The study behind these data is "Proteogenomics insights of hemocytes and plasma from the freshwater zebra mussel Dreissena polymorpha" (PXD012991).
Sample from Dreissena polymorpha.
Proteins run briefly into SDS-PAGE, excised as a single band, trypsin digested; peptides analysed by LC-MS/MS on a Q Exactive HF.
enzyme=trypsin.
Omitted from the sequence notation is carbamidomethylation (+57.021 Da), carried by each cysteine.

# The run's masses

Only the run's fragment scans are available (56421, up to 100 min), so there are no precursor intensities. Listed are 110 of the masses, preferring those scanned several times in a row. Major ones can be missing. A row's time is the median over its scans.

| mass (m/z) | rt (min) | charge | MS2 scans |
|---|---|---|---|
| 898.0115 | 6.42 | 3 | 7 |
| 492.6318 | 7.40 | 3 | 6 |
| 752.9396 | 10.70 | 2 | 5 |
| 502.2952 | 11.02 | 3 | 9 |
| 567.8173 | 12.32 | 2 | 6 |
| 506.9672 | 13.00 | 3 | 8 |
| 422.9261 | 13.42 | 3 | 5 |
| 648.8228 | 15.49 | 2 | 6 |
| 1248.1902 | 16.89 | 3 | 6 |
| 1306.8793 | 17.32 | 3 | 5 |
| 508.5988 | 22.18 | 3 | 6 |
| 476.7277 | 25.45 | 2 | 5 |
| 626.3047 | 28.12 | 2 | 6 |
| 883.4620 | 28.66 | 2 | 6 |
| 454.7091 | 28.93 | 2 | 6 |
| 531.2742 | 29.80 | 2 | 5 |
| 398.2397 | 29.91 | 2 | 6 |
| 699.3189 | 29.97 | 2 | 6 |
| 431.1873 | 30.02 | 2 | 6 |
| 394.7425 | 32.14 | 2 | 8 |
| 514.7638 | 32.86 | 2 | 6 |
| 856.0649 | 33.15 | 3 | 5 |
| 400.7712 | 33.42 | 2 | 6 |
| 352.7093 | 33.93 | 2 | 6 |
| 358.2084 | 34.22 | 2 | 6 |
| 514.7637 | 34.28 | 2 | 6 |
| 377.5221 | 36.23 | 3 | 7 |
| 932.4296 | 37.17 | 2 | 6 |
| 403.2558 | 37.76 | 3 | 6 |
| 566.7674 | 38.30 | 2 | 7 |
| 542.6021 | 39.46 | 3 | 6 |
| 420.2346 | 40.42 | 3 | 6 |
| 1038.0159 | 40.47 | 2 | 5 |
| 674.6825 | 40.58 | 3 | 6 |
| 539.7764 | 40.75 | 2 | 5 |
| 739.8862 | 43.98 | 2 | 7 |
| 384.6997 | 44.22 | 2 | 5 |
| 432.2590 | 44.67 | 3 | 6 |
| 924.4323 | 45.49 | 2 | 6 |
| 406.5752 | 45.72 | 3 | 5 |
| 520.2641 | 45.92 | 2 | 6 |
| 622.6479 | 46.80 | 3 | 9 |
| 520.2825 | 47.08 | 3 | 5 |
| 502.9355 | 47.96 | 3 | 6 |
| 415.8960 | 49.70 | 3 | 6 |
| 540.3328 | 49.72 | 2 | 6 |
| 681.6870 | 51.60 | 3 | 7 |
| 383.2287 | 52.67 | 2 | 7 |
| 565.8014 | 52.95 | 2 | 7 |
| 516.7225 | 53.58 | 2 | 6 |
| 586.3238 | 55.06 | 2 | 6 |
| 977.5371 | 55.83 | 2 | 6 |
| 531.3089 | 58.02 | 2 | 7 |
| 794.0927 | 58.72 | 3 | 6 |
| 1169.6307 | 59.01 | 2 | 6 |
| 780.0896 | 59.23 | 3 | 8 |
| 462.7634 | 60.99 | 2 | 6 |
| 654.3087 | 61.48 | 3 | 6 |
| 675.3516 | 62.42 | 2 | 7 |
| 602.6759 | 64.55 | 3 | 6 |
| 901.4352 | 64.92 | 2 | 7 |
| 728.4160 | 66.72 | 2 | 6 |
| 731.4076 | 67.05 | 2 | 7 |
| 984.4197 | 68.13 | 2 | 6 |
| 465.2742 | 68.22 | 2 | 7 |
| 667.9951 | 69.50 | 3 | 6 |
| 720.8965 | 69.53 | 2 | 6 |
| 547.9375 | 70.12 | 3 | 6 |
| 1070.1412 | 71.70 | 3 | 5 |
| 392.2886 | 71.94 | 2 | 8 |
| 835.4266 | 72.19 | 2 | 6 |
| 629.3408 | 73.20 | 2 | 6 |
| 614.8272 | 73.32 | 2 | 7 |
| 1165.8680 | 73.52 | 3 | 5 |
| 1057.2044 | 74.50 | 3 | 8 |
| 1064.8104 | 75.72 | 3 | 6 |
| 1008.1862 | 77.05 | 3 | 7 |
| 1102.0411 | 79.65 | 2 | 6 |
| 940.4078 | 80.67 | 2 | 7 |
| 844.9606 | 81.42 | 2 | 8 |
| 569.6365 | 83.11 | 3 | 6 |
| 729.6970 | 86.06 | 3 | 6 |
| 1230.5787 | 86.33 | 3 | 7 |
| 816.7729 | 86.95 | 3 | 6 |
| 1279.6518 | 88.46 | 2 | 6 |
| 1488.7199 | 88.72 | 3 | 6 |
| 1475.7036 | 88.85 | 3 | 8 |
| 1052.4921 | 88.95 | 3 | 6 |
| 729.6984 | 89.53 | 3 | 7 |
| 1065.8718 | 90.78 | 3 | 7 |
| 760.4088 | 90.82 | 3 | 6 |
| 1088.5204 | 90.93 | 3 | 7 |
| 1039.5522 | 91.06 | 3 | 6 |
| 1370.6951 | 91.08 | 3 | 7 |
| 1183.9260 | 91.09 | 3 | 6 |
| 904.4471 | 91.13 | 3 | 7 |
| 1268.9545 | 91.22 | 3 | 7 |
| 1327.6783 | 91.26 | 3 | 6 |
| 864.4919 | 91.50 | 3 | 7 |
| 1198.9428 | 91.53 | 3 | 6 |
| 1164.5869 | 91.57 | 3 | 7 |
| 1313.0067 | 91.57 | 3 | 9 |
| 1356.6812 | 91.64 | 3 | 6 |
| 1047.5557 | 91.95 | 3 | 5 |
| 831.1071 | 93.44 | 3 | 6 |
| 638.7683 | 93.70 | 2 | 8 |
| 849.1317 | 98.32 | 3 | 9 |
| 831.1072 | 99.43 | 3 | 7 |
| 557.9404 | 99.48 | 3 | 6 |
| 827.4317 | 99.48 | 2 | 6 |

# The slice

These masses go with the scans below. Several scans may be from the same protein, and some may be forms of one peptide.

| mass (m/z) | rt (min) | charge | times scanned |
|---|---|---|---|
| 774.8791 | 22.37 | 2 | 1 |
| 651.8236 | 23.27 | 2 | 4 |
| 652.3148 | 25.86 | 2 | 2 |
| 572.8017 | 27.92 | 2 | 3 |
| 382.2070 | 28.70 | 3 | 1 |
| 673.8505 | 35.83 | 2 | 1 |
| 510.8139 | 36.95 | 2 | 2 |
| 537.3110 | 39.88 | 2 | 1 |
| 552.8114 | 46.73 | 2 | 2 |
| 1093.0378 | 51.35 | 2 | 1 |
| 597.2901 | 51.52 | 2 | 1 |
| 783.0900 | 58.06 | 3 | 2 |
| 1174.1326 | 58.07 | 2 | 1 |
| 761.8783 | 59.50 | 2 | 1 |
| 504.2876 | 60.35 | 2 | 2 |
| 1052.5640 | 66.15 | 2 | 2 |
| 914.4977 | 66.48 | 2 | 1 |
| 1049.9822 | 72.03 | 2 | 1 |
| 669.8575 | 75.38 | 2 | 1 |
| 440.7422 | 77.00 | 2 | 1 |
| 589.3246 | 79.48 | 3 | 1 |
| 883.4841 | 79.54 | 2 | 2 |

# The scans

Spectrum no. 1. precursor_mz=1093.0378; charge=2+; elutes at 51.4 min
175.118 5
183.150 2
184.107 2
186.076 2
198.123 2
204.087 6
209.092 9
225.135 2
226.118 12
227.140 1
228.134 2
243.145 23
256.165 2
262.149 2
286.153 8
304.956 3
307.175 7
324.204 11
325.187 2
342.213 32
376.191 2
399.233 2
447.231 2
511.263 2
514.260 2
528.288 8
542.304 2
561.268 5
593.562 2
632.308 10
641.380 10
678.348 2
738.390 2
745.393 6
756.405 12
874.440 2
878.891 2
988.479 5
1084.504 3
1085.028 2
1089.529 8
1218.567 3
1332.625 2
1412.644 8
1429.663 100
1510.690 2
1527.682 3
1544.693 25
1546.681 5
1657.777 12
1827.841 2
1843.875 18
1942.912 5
Suggested sequence: NKVWLDPNETNEIANANSR
Confidence in the match: 0.99
Peaks accounted for: 175.118: y1; 225.135: b2-H2O; 226.118: b2-NH3; 243.145: b2; 262.149: y2; 286.153: int. VW; 324.204: b3-H2O; 325.187: b3-NH3; 342.213: b3; 376.191: y3; 447.231: y4; 511.263: b4-NH3; 528.288: b4; 561.268: y5; 632.308: y6; 641.380: b5; 738.390: b6-H2O; 745.393: y7; 756.405: b6; 874.440: y8; 988.479: y9; 1084.504: precursor-NH3²⁺; 1089.529: y10; 1218.567: y11; 1332.625: y12; 1412.644: y13-NH3; 1429.663: y13; 1527.682: y14-NH3; 1544.693: y14; 1657.777: y15; 1843.875: y16; 1942.912: y17

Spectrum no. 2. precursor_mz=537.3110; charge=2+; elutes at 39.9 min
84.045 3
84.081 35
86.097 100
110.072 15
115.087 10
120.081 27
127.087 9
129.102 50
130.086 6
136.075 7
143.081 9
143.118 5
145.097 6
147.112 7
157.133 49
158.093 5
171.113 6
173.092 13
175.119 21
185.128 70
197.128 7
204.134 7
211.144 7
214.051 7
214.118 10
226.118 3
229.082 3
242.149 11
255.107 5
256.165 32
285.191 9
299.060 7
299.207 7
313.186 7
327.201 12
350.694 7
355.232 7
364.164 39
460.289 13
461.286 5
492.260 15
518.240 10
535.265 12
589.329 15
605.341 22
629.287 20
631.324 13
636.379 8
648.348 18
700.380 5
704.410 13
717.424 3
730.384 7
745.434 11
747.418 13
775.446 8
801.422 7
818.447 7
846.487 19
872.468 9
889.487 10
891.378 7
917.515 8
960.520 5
Suggested sequence: LAAAVLK(carb)CGK
Confidence in the match: 0.90
Peaks accounted for: 84.081: Imm-K-NH3; 86.097: Imm-L/I; 115.087: int. AA-CO; 129.102: y1-H2O; 130.086: y1-NH3; 143.081: int. AA; 143.118: int. AV-CO; 147.112: y1; 157.133: a2; 171.113: int. AV; 185.128: b2; 204.134: y2; 214.118: int. AAA; 242.149: int. AAV; 256.165: b3; 285.191: int. LK(carb); 299.207: a4; 313.186: int. AAAV; 327.201: b4; 355.232: int. AAVL; 364.164: y3; 518.240: y4-NH3; 535.265: y4; 631.324: y5-NH3; 648.348: y5; 730.384: y6-NH3; 747.418: y6; 801.422: y7-NH3; 818.447: y7; 872.468: y8-NH3; 889.487: y8; 960.520: y9

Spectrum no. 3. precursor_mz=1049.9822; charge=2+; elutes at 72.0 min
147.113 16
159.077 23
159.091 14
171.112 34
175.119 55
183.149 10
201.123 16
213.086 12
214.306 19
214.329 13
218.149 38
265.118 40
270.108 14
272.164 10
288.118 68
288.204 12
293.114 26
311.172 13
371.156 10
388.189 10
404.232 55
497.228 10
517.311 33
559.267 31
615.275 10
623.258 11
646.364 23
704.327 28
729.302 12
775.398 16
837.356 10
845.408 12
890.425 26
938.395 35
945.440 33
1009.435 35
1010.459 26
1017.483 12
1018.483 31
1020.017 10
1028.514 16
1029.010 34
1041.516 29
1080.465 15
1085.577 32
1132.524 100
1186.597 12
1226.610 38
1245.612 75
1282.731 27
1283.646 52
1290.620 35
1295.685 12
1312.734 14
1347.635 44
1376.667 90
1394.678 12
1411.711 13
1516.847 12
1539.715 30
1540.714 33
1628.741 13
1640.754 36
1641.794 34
Suggested sequence: EYIGCQGPLAATVDDM(ox)WR selected as M+1
Confidence in the match: 0.80
Next best: EYIGCQGPLAATVDDMW(ox)R selected as M+1 (0.05)
These differ only in where the modification sits.
Peaks accounted for, taking the likeliest candidate: 159.091: Imm-W; 175.119: y1; 265.118: a2; 293.114: b2; 388.189: b3-H2O; 623.258: b5; 837.356: y6; 938.395: y7; 945.440: y8-CH4SO; 1009.435: y8; 1018.483: b9; 1080.465: y9; 1226.610: y11-CH4SO; 1283.646: y12-CH4SO; 1290.620: y11; 1347.635: y12; 1628.741: y15-CH4SO

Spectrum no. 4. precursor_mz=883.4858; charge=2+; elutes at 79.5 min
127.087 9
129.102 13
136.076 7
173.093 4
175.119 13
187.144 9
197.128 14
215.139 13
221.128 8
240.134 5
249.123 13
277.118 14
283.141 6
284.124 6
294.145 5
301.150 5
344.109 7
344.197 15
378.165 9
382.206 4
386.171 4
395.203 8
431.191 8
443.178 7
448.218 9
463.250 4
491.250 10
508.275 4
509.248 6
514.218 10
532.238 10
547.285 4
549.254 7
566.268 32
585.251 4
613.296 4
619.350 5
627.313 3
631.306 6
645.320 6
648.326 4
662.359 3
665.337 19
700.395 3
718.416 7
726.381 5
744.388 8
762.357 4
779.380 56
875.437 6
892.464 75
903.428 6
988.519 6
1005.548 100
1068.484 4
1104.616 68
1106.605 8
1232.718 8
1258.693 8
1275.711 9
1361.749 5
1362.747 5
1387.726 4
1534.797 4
Suggested sequence: ITFEK(carb)VILNVGNGYR
Confidence in the match: 0.90
Peaks accounted for: 136.076: Imm-Y; 175.119: y1; 187.144: a2; 197.128: b2-H2O; 215.139: b2; 221.128: int. TF-CO; 249.123: int. TF; 277.118: int. FE; 283.141: int. EK(carb)-H2O; 301.150: int. EK(carb); 344.197: b3-H2O; 378.165: int. TFE; 395.203: y3; 448.218: int. FEK(carb); 491.250: b4; 509.248: y4; 547.285: int. FEK(carb)V; 566.268: y5; 645.320: b5-NH3; 665.337: y6; 744.388: b6-NH3; 762.357: y7-NH3; 779.380: y7; 875.437: y8-NH3; 892.464: y8; 988.519: y9-NH3; 1005.548: y9; 1104.616: y10; 1258.693: y11-NH3; 1275.711: y11; 1387.726: y12-NH3; 1534.797: y13-NH3

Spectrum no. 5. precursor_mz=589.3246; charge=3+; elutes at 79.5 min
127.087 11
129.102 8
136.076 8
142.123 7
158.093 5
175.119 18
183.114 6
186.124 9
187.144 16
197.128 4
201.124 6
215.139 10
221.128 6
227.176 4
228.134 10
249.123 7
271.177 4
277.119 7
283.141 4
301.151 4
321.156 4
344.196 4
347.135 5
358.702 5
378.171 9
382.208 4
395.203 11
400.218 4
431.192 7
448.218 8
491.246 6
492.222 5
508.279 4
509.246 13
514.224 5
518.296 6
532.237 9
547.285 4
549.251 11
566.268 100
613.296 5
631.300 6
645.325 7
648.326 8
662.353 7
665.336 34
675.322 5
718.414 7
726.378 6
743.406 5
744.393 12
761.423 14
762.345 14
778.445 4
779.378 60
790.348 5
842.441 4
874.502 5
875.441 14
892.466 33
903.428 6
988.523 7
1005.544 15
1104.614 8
The same neutral mass as scan 4, at another charge and at about the same time. Recurring here: that scan's y3, y4, y5, y6, y7, y8, y9 and y10.
Suggested sequence: ITFEK(carb)VILNVGNGYR
Confidence in the match: 0.90
Peaks accounted for: 136.076: Imm-Y; 158.093: y1-NH3; 175.119: y1; 187.144: a2; 197.128: b2-H2O; 215.139: b2; 221.128: int. TF-CO; 227.176: int. IL; 228.134: int. LN; 249.123: int. TF; 271.177: int. K(carb)V; 277.119: int. FE; 283.141: int. EK(carb)-H2O; 301.151: int. EK(carb); 321.156: y2-NH3; 344.196: b3-H2O; 378.171: y3-NH3; 382.208: int. EK(carb)V-H2O; 395.203: y3; 400.218: int. EK(carb)V; 448.218: int. FEK(carb); 491.246: b4; 492.222: y4-NH3; 509.246: y4; 547.285: int. FEK(carb)V; 566.268: y5; 645.325: b5-NH3; 662.353: b5; 665.336: y6; 743.406: b6-H2O; 744.393: b6-NH3; 761.423: b6; 762.345: y7-NH3; 779.378: y7; 874.502: b7; 875.441: y8-NH3; 892.466: y8; 988.523: y9-NH3; 1005.544: y9; 1104.614: y10

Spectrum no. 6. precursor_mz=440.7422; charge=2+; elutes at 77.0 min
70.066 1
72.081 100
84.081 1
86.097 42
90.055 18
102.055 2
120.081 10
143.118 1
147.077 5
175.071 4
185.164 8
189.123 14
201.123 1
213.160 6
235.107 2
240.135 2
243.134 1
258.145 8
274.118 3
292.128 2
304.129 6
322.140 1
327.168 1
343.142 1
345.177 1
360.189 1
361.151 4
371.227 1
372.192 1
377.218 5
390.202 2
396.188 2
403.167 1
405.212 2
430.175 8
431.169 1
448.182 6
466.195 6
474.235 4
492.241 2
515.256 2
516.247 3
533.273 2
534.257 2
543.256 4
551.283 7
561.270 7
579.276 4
Suggested sequence: SSFSGILVA
Confidence in the match: 0.99
Peaks accounted for: 72.081: Imm-V; 86.097: Imm-L/I; 90.055: y1; 120.081: Imm-F; 147.077: a2; 175.071: b2; 185.164: int. LV-CO; 189.123: y2; 213.160: int. LV; 235.107: int. SF; 240.135: int. SGI-H2O; 258.145: int. SGI; 274.118: int. FSG-H2O; 292.128: int. FSG; 304.129: b3-H2O; 322.140: b3; 371.227: int. SGIL; 405.212: int. FSGI; 448.182: b5-H2O; 466.195: b5; 551.283: a6; 561.270: b6-H2O; 579.276: b6

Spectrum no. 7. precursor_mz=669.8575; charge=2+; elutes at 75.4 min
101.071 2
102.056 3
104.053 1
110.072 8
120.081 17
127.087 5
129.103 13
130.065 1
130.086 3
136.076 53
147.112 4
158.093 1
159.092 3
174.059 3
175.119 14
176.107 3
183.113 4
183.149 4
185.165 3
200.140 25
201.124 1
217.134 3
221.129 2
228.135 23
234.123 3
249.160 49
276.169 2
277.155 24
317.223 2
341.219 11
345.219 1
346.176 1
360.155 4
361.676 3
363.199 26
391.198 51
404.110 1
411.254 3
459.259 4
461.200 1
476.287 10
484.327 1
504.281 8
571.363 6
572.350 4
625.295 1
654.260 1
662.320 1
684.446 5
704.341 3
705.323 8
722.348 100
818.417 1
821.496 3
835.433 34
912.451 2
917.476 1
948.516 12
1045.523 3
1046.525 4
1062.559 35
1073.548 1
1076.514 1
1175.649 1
Suggested sequence: YINIIPFDSTR
Confidence in the match: 0.99
Peaks accounted for: 120.081: Imm-F; 136.076: Imm-Y; 158.093: y1-NH3; 175.119: y1; 200.140: int. IN-CO; 228.135: int. IN; 249.160: a2; 276.169: y2; 277.155: b2; 341.219: int. INI; 346.176: y3-NH3; 360.155: int. PFD; 361.676: y6²⁺; 363.199: y3; 391.198: b3; 461.200: y4-NH3; 476.287: a4; 504.281: b4; 625.295: y5; 704.341: y6-H2O; 705.323: y6-NH3; 722.348: y6; 835.433: y7; 948.516: y8; 1046.525: b9-NH3; 1062.559: y9; 1175.649: y10

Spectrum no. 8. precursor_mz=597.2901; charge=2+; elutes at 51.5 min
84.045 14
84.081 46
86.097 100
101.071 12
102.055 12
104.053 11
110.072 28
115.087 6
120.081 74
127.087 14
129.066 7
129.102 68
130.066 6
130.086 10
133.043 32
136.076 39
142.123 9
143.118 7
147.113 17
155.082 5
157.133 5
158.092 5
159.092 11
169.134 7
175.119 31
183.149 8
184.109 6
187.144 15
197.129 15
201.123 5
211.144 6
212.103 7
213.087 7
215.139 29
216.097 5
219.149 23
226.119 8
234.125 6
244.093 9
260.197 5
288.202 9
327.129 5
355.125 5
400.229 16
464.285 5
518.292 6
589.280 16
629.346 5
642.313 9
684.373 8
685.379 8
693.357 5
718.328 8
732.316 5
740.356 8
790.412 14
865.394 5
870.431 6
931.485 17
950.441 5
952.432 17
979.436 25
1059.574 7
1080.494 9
Suggested sequence: LTGGFEWNNR
Confidence in the match: 0.99
Peaks accounted for: 84.045: Imm-E-H2O; 86.097: Imm-L/I; 102.055: Imm-E; 120.081: Imm-F; 158.092: y1-NH3; 159.092: Imm-W; 175.119: y1; 187.144: a2; 197.129: b2-H2O; 215.139: b2; 216.097: int. TGG; 589.280: y4; 718.328: y5; 865.394: y6; 979.436: y8; 1080.494: y9

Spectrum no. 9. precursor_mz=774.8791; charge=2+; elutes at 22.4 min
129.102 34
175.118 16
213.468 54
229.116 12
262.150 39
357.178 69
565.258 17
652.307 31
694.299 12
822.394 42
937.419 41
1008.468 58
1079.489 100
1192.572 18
Suggested sequence: LDQLAADKESSESR
Confidence in the match: 0.99
Peaks accounted for: 175.118: y1; 229.116: b2; 262.150: y2; 357.178: b3; 565.258: y5; 652.307: y12-NH3²⁺; 694.299: y6; 822.394: y7; 937.419: y8; 1008.468: y9; 1079.489: y10; 1192.572: y11

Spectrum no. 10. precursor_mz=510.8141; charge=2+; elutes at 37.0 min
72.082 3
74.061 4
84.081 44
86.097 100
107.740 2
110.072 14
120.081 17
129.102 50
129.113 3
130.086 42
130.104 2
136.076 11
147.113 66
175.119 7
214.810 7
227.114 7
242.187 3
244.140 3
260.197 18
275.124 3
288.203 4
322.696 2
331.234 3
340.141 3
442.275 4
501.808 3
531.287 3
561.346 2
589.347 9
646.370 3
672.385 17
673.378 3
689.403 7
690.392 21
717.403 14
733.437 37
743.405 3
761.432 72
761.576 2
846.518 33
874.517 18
Suggested sequence: SRVVFTALK
Confidence in the match: 0.99
Peaks accounted for: 72.082: Imm-V; 74.061: Imm-T; 84.081: Imm-K-NH3; 86.097: Imm-L/I; 120.081: Imm-F; 129.102: y1-H2O; 129.113: Imm-R; 130.086: y1-NH3; 130.104: y1-H2O M+1; 147.113: y1; 227.114: b2-NH3; 242.187: y2-H2O; 244.140: b2; 260.197: y2; 331.234: y3; 442.275: b4; 501.808: precursor-H2O²⁺; 561.346: y5-H2O; 589.347: b5; 672.385: b6-H2O; 690.392: b6; 733.437: a7; 761.432: b7; 846.518: a8; 874.517: b8

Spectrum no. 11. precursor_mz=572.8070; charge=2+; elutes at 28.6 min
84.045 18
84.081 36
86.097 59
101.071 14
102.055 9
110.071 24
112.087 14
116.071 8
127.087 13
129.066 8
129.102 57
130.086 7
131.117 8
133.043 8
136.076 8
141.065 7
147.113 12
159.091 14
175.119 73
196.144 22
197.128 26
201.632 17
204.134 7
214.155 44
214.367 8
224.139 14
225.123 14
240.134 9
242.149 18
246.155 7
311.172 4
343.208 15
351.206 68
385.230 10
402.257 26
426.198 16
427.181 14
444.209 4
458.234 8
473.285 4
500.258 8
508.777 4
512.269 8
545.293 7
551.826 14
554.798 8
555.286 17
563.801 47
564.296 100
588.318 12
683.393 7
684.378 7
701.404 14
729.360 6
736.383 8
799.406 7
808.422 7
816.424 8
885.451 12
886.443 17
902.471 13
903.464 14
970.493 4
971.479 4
Suggested sequence: QLSDIADARR
Confidence in the match: 0.98
Peaks accounted for: 84.045: Imm-Q-NH3; 86.097: Imm-L/I; 101.071: a1; 112.087: Imm-R-NH3; 175.119: y1; 214.155: a2; 224.139: b2-H2O; 225.123: b2-NH3; 242.149: b2; 311.172: b3-H2O; 351.206: y6²⁺; 385.230: y3-NH3; 402.257: y3; 426.198: b4-H2O; 427.181: b4-NH3; 444.209: b4; 500.258: y4-NH3; 508.777: y9²⁺; 563.801: precursor-H2O²⁺; 564.296: precursor-NH3²⁺; 588.318: y5; 683.393: y6-H2O; 684.378: y6-NH3; 701.404: y6; 799.406: y7-NH3; 816.424: y7; 885.451: y8-H2O; 886.443: y8-NH3; 903.464: y8; 970.493: b9

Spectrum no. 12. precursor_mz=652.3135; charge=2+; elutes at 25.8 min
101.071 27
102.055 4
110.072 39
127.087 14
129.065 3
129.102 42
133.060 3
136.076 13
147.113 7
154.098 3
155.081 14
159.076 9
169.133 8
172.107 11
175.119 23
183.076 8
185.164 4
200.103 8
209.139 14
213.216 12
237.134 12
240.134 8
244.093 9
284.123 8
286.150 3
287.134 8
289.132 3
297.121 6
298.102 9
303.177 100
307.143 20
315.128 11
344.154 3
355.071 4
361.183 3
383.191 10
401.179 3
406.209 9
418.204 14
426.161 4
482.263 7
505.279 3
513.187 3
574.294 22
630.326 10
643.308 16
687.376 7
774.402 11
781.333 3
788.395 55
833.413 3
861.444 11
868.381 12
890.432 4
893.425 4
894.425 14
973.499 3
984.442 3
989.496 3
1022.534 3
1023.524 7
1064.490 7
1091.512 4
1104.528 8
Suggested sequence: QADQSSIGVN(deam)QR
Confidence in the match: 0.98
Peaks accounted for: 101.071: a1; 172.107: a2; 175.119: y1; 183.076: b2-NH3; 200.103: b2; 244.093: int. DQ; 286.150: y2-NH3; 287.134: a3; 297.121: b3-H2O; 298.102: b3-NH3; 303.177: y2; 315.128: b3; 401.179: y3-NH3; 418.204: y3; 426.161: b4-NH3; 574.294: y5; 643.308: precursor-H2O²⁺; 687.376: y6; 861.444: y8; 989.496: y9; 1104.528: y10

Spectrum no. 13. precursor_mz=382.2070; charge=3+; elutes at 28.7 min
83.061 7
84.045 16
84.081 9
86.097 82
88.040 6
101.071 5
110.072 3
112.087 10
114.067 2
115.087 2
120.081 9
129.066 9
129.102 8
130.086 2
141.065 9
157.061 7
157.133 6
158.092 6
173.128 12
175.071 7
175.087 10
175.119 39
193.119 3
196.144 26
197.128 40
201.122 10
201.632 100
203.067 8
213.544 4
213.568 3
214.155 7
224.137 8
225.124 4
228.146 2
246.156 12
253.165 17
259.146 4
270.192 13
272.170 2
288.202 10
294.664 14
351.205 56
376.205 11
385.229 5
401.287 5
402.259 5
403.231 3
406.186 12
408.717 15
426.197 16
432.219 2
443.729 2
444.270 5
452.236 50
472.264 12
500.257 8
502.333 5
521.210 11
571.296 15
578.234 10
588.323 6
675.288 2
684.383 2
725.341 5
Same neutral mass as scan 11, in a different charge state and at about the same time. Recurring here: scan 11's y1, y3, y5 and y6²⁺.
Suggested sequence: QLSDIADARR
Confidence in the match: 0.99
Peaks accounted for: 84.045: Imm-Q-NH3; 86.097: Imm-L/I; 88.040: Imm-D; 101.071: a1; 112.087: Imm-R-NH3; 158.092: y1-NH3; 173.128: int. LS-CO; 175.071: int. SD-CO; 175.119: y1; 193.119: y3-NH3²⁺; 201.122: int. LS; 201.632: y3²⁺; 203.067: int. SD; 214.155: a2; 224.137: b2-H2O; 225.124: b2-NH3; 228.146: int. AR; 259.146: y4²⁺; 294.664: y5²⁺; 351.205: y6²⁺; 376.205: precursor-H2O³⁺; 385.229: y3-NH3; 402.259: y3; 408.717: y7²⁺; 426.197: b4-H2O; 452.236: y8²⁺; 500.257: y4-NH3; 571.296: y5-NH3; 588.323: y5; 684.383: y6-NH3; 725.341: b7-H2O

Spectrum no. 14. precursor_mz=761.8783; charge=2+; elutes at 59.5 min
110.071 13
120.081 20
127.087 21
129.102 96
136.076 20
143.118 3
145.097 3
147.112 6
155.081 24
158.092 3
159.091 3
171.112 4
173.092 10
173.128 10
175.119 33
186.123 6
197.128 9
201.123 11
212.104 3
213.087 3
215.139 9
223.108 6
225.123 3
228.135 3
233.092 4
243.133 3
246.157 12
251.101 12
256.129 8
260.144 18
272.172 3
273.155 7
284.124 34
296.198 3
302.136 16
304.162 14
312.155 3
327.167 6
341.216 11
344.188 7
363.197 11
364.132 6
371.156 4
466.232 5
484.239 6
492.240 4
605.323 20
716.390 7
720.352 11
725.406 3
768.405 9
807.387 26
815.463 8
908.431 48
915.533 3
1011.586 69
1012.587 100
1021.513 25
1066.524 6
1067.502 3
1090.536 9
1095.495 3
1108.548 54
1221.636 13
Suggested sequence: ATELSLTSDLESTR
Confidence in the match: 0.90
Peaks accounted for: 145.097: a2; 155.081: b2-H2O; 158.092: y1-NH3; 173.092: b2; 175.119: y1; 284.124: b3-H2O; 302.136: b3; 363.197: y3; 484.239: b5-H2O; 492.240: y4; 605.323: y5; 716.390: b7; 720.352: y6; 807.387: y7; 908.431: y8; 1021.513: y9; 1090.536: y10-H2O; 1108.548: y10; 1221.636: y11

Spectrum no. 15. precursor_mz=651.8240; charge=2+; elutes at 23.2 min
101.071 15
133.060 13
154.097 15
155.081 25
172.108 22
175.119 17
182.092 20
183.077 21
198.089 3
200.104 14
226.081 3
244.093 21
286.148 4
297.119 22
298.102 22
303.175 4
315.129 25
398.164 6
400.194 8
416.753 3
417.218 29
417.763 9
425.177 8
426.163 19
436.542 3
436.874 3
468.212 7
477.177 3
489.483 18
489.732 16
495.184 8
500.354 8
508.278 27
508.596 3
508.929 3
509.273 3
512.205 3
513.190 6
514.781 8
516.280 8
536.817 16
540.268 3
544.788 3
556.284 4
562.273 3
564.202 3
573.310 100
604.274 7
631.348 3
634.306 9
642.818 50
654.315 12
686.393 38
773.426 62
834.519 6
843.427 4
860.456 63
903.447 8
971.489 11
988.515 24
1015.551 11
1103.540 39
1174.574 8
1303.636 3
Relative to scan 12, the neutral mass is about 0.98 Da lighter. The peaks in common include that scan's b2, b3, y1 and y2. Shifted by that mass: scan 12's y3 to 417.218, y5 to 573.310, y6 to 686.393, y8 to 860.456, y9 to 988.515.
Suggested sequence: QADQSSIGVNQR
Confidence in the match: 0.99
Peaks accounted for: 101.071: a1; 172.108: a2; 175.119: y1; 182.092: b2-H2O; 183.077: b2-NH3; 200.104: b2; 244.093: int. DQ; 286.148: y2-NH3; 297.119: b3-H2O; 298.102: b3-NH3; 303.175: y2; 315.129: b3; 400.194: y3-NH3; 417.218: y3; 425.177: b4-H2O; 426.163: b4-NH3; 512.205: b5-H2O; 513.190: b5-NH3; 516.280: y4; 556.284: y5-NH3; 573.310: y5; 642.818: precursor-H2O²⁺; 686.393: y6; 773.426: y7; 843.427: y8-NH3; 860.456: y8; 971.489: y9-NH3; 988.515: y9; 1103.540: y10; 1174.574: y11

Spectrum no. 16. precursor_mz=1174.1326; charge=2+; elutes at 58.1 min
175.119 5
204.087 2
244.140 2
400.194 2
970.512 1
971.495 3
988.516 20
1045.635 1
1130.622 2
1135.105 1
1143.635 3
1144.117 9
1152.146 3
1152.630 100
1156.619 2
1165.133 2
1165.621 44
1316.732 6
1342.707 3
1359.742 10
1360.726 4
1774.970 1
Suggested sequence: SRVVFTALK(carb)QADQSSIGVNQR
Confidence in the match: 0.35
Next best: another sequence or form (0.65)
Peaks accounted for: 175.119: y1; 244.140: b2; 400.194: y3-NH3; 970.512: y9-H2O; 971.495: y9-NH3; 988.516: y9; 1045.635: b9; 1130.622: y20²⁺; 1165.133: precursor-H2O²⁺; 1165.621: precursor-NH3²⁺; 1342.707: b12-NH3; 1359.742: b12; 1774.970: b16

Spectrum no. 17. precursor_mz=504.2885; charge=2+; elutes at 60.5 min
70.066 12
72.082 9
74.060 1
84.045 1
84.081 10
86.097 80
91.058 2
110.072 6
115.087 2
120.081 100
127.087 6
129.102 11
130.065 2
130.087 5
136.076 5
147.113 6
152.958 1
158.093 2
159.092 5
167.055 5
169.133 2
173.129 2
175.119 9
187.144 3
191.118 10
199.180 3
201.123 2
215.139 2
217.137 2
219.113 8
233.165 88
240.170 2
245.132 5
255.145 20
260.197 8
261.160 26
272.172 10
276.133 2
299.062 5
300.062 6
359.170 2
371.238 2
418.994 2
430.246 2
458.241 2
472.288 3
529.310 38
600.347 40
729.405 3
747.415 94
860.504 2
Suggested sequence: FIFAGTVPR
Confidence in the match: 0.99
Peaks accounted for: 70.066: Imm-P; 72.082: Imm-V; 74.060: Imm-T; 86.097: Imm-L/I; 120.081: Imm-F; 158.093: y1-NH3; 173.129: int. TV-CO; 175.119: y1; 191.118: int. FA-CO; 201.123: int. TV; 219.113: int. FA; 233.165: a2; 255.145: y2-NH3; 261.160: b2; 272.172: y2; 276.133: int. FAG; 371.238: y3; 472.288: y4; 529.310: y5; 600.347: y6; 729.405: y7-H2O; 747.415: y7; 860.504: y8

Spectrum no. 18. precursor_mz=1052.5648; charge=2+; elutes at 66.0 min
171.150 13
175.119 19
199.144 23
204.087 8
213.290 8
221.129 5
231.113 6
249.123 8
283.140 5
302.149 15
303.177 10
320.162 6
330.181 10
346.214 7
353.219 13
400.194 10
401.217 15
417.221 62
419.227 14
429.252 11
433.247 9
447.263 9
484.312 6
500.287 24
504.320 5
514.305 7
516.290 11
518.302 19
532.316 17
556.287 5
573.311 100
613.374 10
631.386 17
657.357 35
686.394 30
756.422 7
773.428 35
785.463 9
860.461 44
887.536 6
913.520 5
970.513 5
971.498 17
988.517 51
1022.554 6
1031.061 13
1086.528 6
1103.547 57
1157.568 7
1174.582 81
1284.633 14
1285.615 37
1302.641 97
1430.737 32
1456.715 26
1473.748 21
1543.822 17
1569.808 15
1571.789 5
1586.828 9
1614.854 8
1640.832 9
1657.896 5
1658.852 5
Against scan 15, the neutral mass is about 801.48 Da heavier. The peaks in common include scan 15's y4, y5, y6, y7, y8, y9, y10 and y11.
Suggested sequence: VVFTALK(carb)QADQSSIGVNQR
Confidence in the match: 0.90
Peaks accounted for: 171.150: a2; 175.119: y1; 199.144: b2; 221.129: int. FT-CO; 231.113: int. FT-H2O; 249.123: int. FT; 302.149: int. FTA-H2O; 303.177: y2; 320.162: int. FTA; 346.214: b3; 400.194: y3-NH3; 417.221: y3; 419.227: int. VFTA; 429.252: b4-H2O; 433.247: int. FTAL; 447.263: b4; 500.287: b5-H2O; 516.290: y4; 518.302: b5; 556.287: y5-NH3; 573.311: y5; 613.374: b6-H2O; 631.386: b6; 686.394: y6; 773.428: y7; 785.463: b7-NH3; 860.461: y8; 913.520: b8-NH3; 970.513: y9-H2O; 971.498: y9-NH3; 988.517: y9; 1086.528: y10-NH3; 1103.547: y10; 1174.582: y11; 1284.633: y12-H2O; 1285.615: y12-NH3; 1302.641: y12; 1456.715: y13-NH3; 1473.748: y13; 1569.808: y14-NH3; 1586.828: y14; 1640.832: y15-NH3

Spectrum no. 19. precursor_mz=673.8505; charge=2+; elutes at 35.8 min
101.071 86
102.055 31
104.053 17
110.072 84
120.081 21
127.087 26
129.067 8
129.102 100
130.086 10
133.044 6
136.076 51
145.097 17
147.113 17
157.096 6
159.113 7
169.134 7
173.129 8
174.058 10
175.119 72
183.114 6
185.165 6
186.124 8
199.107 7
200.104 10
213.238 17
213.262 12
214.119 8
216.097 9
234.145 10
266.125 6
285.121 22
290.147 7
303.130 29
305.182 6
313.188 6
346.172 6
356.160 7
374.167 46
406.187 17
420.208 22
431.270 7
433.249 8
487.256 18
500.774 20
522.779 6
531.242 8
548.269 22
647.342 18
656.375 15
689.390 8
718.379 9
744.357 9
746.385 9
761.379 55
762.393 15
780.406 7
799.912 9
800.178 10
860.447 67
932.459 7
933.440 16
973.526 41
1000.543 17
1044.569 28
Suggested sequence: SSQALVNVQDASK
Confidence in the match: 0.99
Peaks accounted for: 101.071: Imm-Q; 129.102: y1-H2O; 130.086: y1-NH3; 147.113: y1; 234.145: y2; 285.121: b3-H2O; 303.130: b3; 305.182: y3; 313.188: int. QAL; 346.172: a4; 356.160: b4-H2O; 374.167: b4; 420.208: y4; 487.256: b5; 531.242: y5-NH3; 548.269: y5; 647.342: y6; 744.357: y7-NH3; 761.379: y7; 860.447: y8; 973.526: y9; 1044.569: y10

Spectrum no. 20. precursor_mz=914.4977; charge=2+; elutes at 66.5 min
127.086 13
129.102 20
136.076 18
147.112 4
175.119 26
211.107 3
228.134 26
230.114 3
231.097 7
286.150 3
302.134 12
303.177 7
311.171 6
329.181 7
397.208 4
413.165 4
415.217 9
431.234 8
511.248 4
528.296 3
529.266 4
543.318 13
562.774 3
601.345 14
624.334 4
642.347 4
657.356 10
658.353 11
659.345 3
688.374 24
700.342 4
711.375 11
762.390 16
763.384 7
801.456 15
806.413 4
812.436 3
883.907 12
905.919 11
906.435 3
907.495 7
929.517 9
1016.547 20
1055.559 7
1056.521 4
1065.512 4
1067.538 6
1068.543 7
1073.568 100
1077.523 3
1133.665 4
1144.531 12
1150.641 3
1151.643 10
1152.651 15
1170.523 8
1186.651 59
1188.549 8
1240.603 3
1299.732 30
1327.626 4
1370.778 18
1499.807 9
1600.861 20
Suggested sequence: VQTEALLGSQLSGLQQR
Confidence in the match: 0.99
Peaks accounted for: 175.119: y1; 211.107: b2-NH3; 228.134: b2; 230.114: int. QT; 231.097: int. TE; 286.150: y2-NH3; 302.134: int. TEA; 303.177: y2; 311.171: b3-H2O; 329.181: b3; 415.217: int. TEAL; 431.234: y3; 511.248: b5-H2O; 529.266: b5; 601.345: y5; 624.334: b6-H2O; 642.347: b6; 688.374: y6; 801.456: y7; 929.517: y8; 1016.547: y9; 1055.559: y10-H2O; 1073.568: y10; 1186.651: y11; 1299.732: y12; 1370.778: y13; 1499.807: y14; 1600.861: y15

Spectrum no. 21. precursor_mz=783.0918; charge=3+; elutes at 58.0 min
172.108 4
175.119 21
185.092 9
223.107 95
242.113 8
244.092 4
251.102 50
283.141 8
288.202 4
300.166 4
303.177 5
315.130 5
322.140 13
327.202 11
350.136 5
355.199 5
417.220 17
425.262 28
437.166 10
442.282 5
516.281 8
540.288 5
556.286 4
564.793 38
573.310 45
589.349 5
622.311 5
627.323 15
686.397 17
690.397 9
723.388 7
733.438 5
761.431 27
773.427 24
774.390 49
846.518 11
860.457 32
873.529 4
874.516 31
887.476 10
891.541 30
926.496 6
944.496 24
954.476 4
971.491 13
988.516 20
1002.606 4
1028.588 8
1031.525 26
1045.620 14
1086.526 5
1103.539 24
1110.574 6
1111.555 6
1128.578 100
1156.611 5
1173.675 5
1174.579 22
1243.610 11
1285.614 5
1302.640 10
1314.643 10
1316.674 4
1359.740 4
Compared with scan 18, the neutral mass is about 243.14 Da heavier. The peaks in common include scan 18's y5, y6, y7, y8, y9, y10, y11 and y12. Shifted by that mass: that scan's b2 to 442.282 (b4 here), b3 to 589.349 (b5 here), b4 to 690.397 (b6 here), b5 to 761.431 (b7 here), b6 to 874.516 (b8 here).
Suggested sequence: SRVVFTALK(carb)QADQSSIGVNQR
Confidence in the match: 0.90
Peaks accounted for: 172.108: b3²⁺; 175.119: y1; 303.177: y2; 315.130: int. QAD; 417.220: y3; 442.282: b4; 556.286: y5-NH3; 573.310: y5; 589.349: b5; 686.397: y6; 690.397: b6; 733.438: a7; 761.431: b7; 773.427: y7; 846.518: a8; 860.457: y8; 874.516: b8; 944.496: y17-H2O²⁺; 971.491: y9-NH3; 988.516: y9; 1028.588: b9-NH3; 1045.620: b9; 1086.526: y10-NH3; 1103.539: y10; 1173.675: b10; 1174.579: y11; 1285.614: y12-NH3; 1302.640: y12; 1359.740: b12

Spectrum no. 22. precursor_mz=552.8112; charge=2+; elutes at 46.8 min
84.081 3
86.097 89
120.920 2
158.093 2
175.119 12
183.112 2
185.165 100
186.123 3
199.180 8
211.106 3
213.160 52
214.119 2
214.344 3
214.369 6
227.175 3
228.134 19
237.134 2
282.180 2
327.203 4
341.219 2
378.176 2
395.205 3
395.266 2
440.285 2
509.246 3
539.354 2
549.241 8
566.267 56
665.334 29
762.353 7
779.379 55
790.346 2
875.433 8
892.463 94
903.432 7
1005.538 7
Compared with scan 5, the neutral mass is about 661.34 Da lighter. Shared peaks include scan 5's y1, y3, y4, y5, y6, y7, y8 and y9. Moved by the same mass: scan 5's b7 to 213.160 (b2 here).
Suggested sequence: VILNVGNGYR
Confidence in the match: 0.99
Peaks accounted for: 86.097: Imm-L/I; 158.093: y1-NH3; 175.119: y1; 185.165: a2; 186.123: int. NV-CO; 199.180: int. IL-CO; 213.160: b2; 214.119: int. NV; 227.175: int. IL; 228.134: int. LN; 327.203: int. LNV; 341.219: int. ILN; 378.176: y3-NH3; 395.205: y3; 440.285: b4; 509.246: y4; 539.354: b5; 549.241: y5-NH3; 566.267: y5; 665.334: y6; 762.353: y7-NH3; 779.379: y7; 875.433: y8-NH3; 892.463: y8; 1005.538: y9

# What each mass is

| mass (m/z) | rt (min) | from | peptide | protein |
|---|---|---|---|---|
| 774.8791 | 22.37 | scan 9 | LDQLAADKESSESR | Huntingtin interacting protein 1 (A0A9D4N3U3) |
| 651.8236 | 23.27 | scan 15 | QADQSSIGVNQR | C1q domain-containing protein (A0A9D4S304) |
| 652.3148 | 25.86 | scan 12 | QADQSSIGVN(deam)QR | C1q domain-containing protein (A0A9D4S304) |
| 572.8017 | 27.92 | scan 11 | QLSDIADARR | Ribosomal protein L19 (A0A9D4NQE4) |
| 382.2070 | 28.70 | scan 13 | QLSDIADARR | Ribosomal protein L19 (A0A9D4NQE4) |
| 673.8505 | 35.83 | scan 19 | SSQALVNVQDASK | Huntingtin interacting protein 1 (A0A9D4N3U3) |
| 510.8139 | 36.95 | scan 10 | SRVVFTALK | C1q domain-containing protein (A0A9D4S304) |
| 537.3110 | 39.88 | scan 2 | LAAAVLK(carb)CGK | Ribosomal protein L19 (A0A9D4NQE4) |
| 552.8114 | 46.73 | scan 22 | VILNVGNGYR | C1q domain-containing protein (A0A9D4S304) |
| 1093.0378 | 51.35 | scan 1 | NKVWLDPNETNEIANANSR | Ribosomal protein L19 (A0A9D4NQE4) |
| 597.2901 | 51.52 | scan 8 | LTGGFEWNNR | Uncharacterized protein (A0A9D4F8B1) |
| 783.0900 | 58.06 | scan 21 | SRVVFTALK(carb)QADQSSIGVNQR | C1q domain-containing protein (A0A9D4S304) |
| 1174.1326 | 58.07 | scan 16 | SRVVFTALK(carb)QADQSSIGVNQR (only a guess) | C1q domain-containing protein (A0A9D4S304), if the peptide is right |
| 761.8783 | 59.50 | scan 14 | ATELSLTSDLESTR | Huntingtin interacting protein 1 (A0A9D4N3U3) |
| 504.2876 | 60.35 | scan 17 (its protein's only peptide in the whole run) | FIFAGTVPR | TROVE domain-containing protein (A0A9D4R8V2) (rests on one peptide) |
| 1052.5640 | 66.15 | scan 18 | VVFTALK(carb)QADQSSIGVNQR | C1q domain-containing protein (A0A9D4S304) |
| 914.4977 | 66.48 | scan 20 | VQTEALLGSQLSGLQQR | Huntingtin interacting protein 1 (A0A9D4N3U3) |
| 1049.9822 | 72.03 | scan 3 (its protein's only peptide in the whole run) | EYIGCQGPLAATVDDM(ox)WR selected as M+1 (site uncertain) | protein-tyrosine-phosphatase (A0A9D4N782) (rests on one peptide) |
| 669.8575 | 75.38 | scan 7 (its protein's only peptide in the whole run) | YINIIPFDSTR | protein-tyrosine-phosphatase (A0A9D4N782) (rests on one peptide) |
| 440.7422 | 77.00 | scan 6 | SSFSGILVA | C1q domain-containing protein (A0A9D4S304) |
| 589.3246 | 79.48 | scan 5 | ITFEK(carb)VILNVGNGYR | C1q domain-containing protein (A0A9D4S304) |
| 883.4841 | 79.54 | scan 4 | ITFEK(carb)VILNVGNGYR | C1q domain-containing protein (A0A9D4S304) |

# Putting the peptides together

- Scans 1, 2, 11 and 13: 3 peptides of Ribosomal protein L19 (DPMN_022613, A0A9D4NQE4). These scans cover residues 10-38 and 154-163 of its 195 residues.
- Scans 3 and 7: 2 peptides of protein-tyrosine-phosphatase (DPMN_013076, A0A9D4N782). These scans cover residues 535-545 and 572-589 of its 811 residues.
- Scans 4, 5, 6, 10, 12, 15, 18, 21 and 22: 7 peptides of C1q domain-containing protein (DPMN_013942, A0A9D4S304). These scans cover residues 97-132 and 213-221 of its 221 residues. Scan 16 may belong here too.
- Scans 9, 14, 19 and 20: 4 peptides of Huntingtin interacting protein 1 (DPMN_011321, A0A9D4N3U3). These scans cover residues 564-577, 645-675 and 992-1004 of its 1089 residues.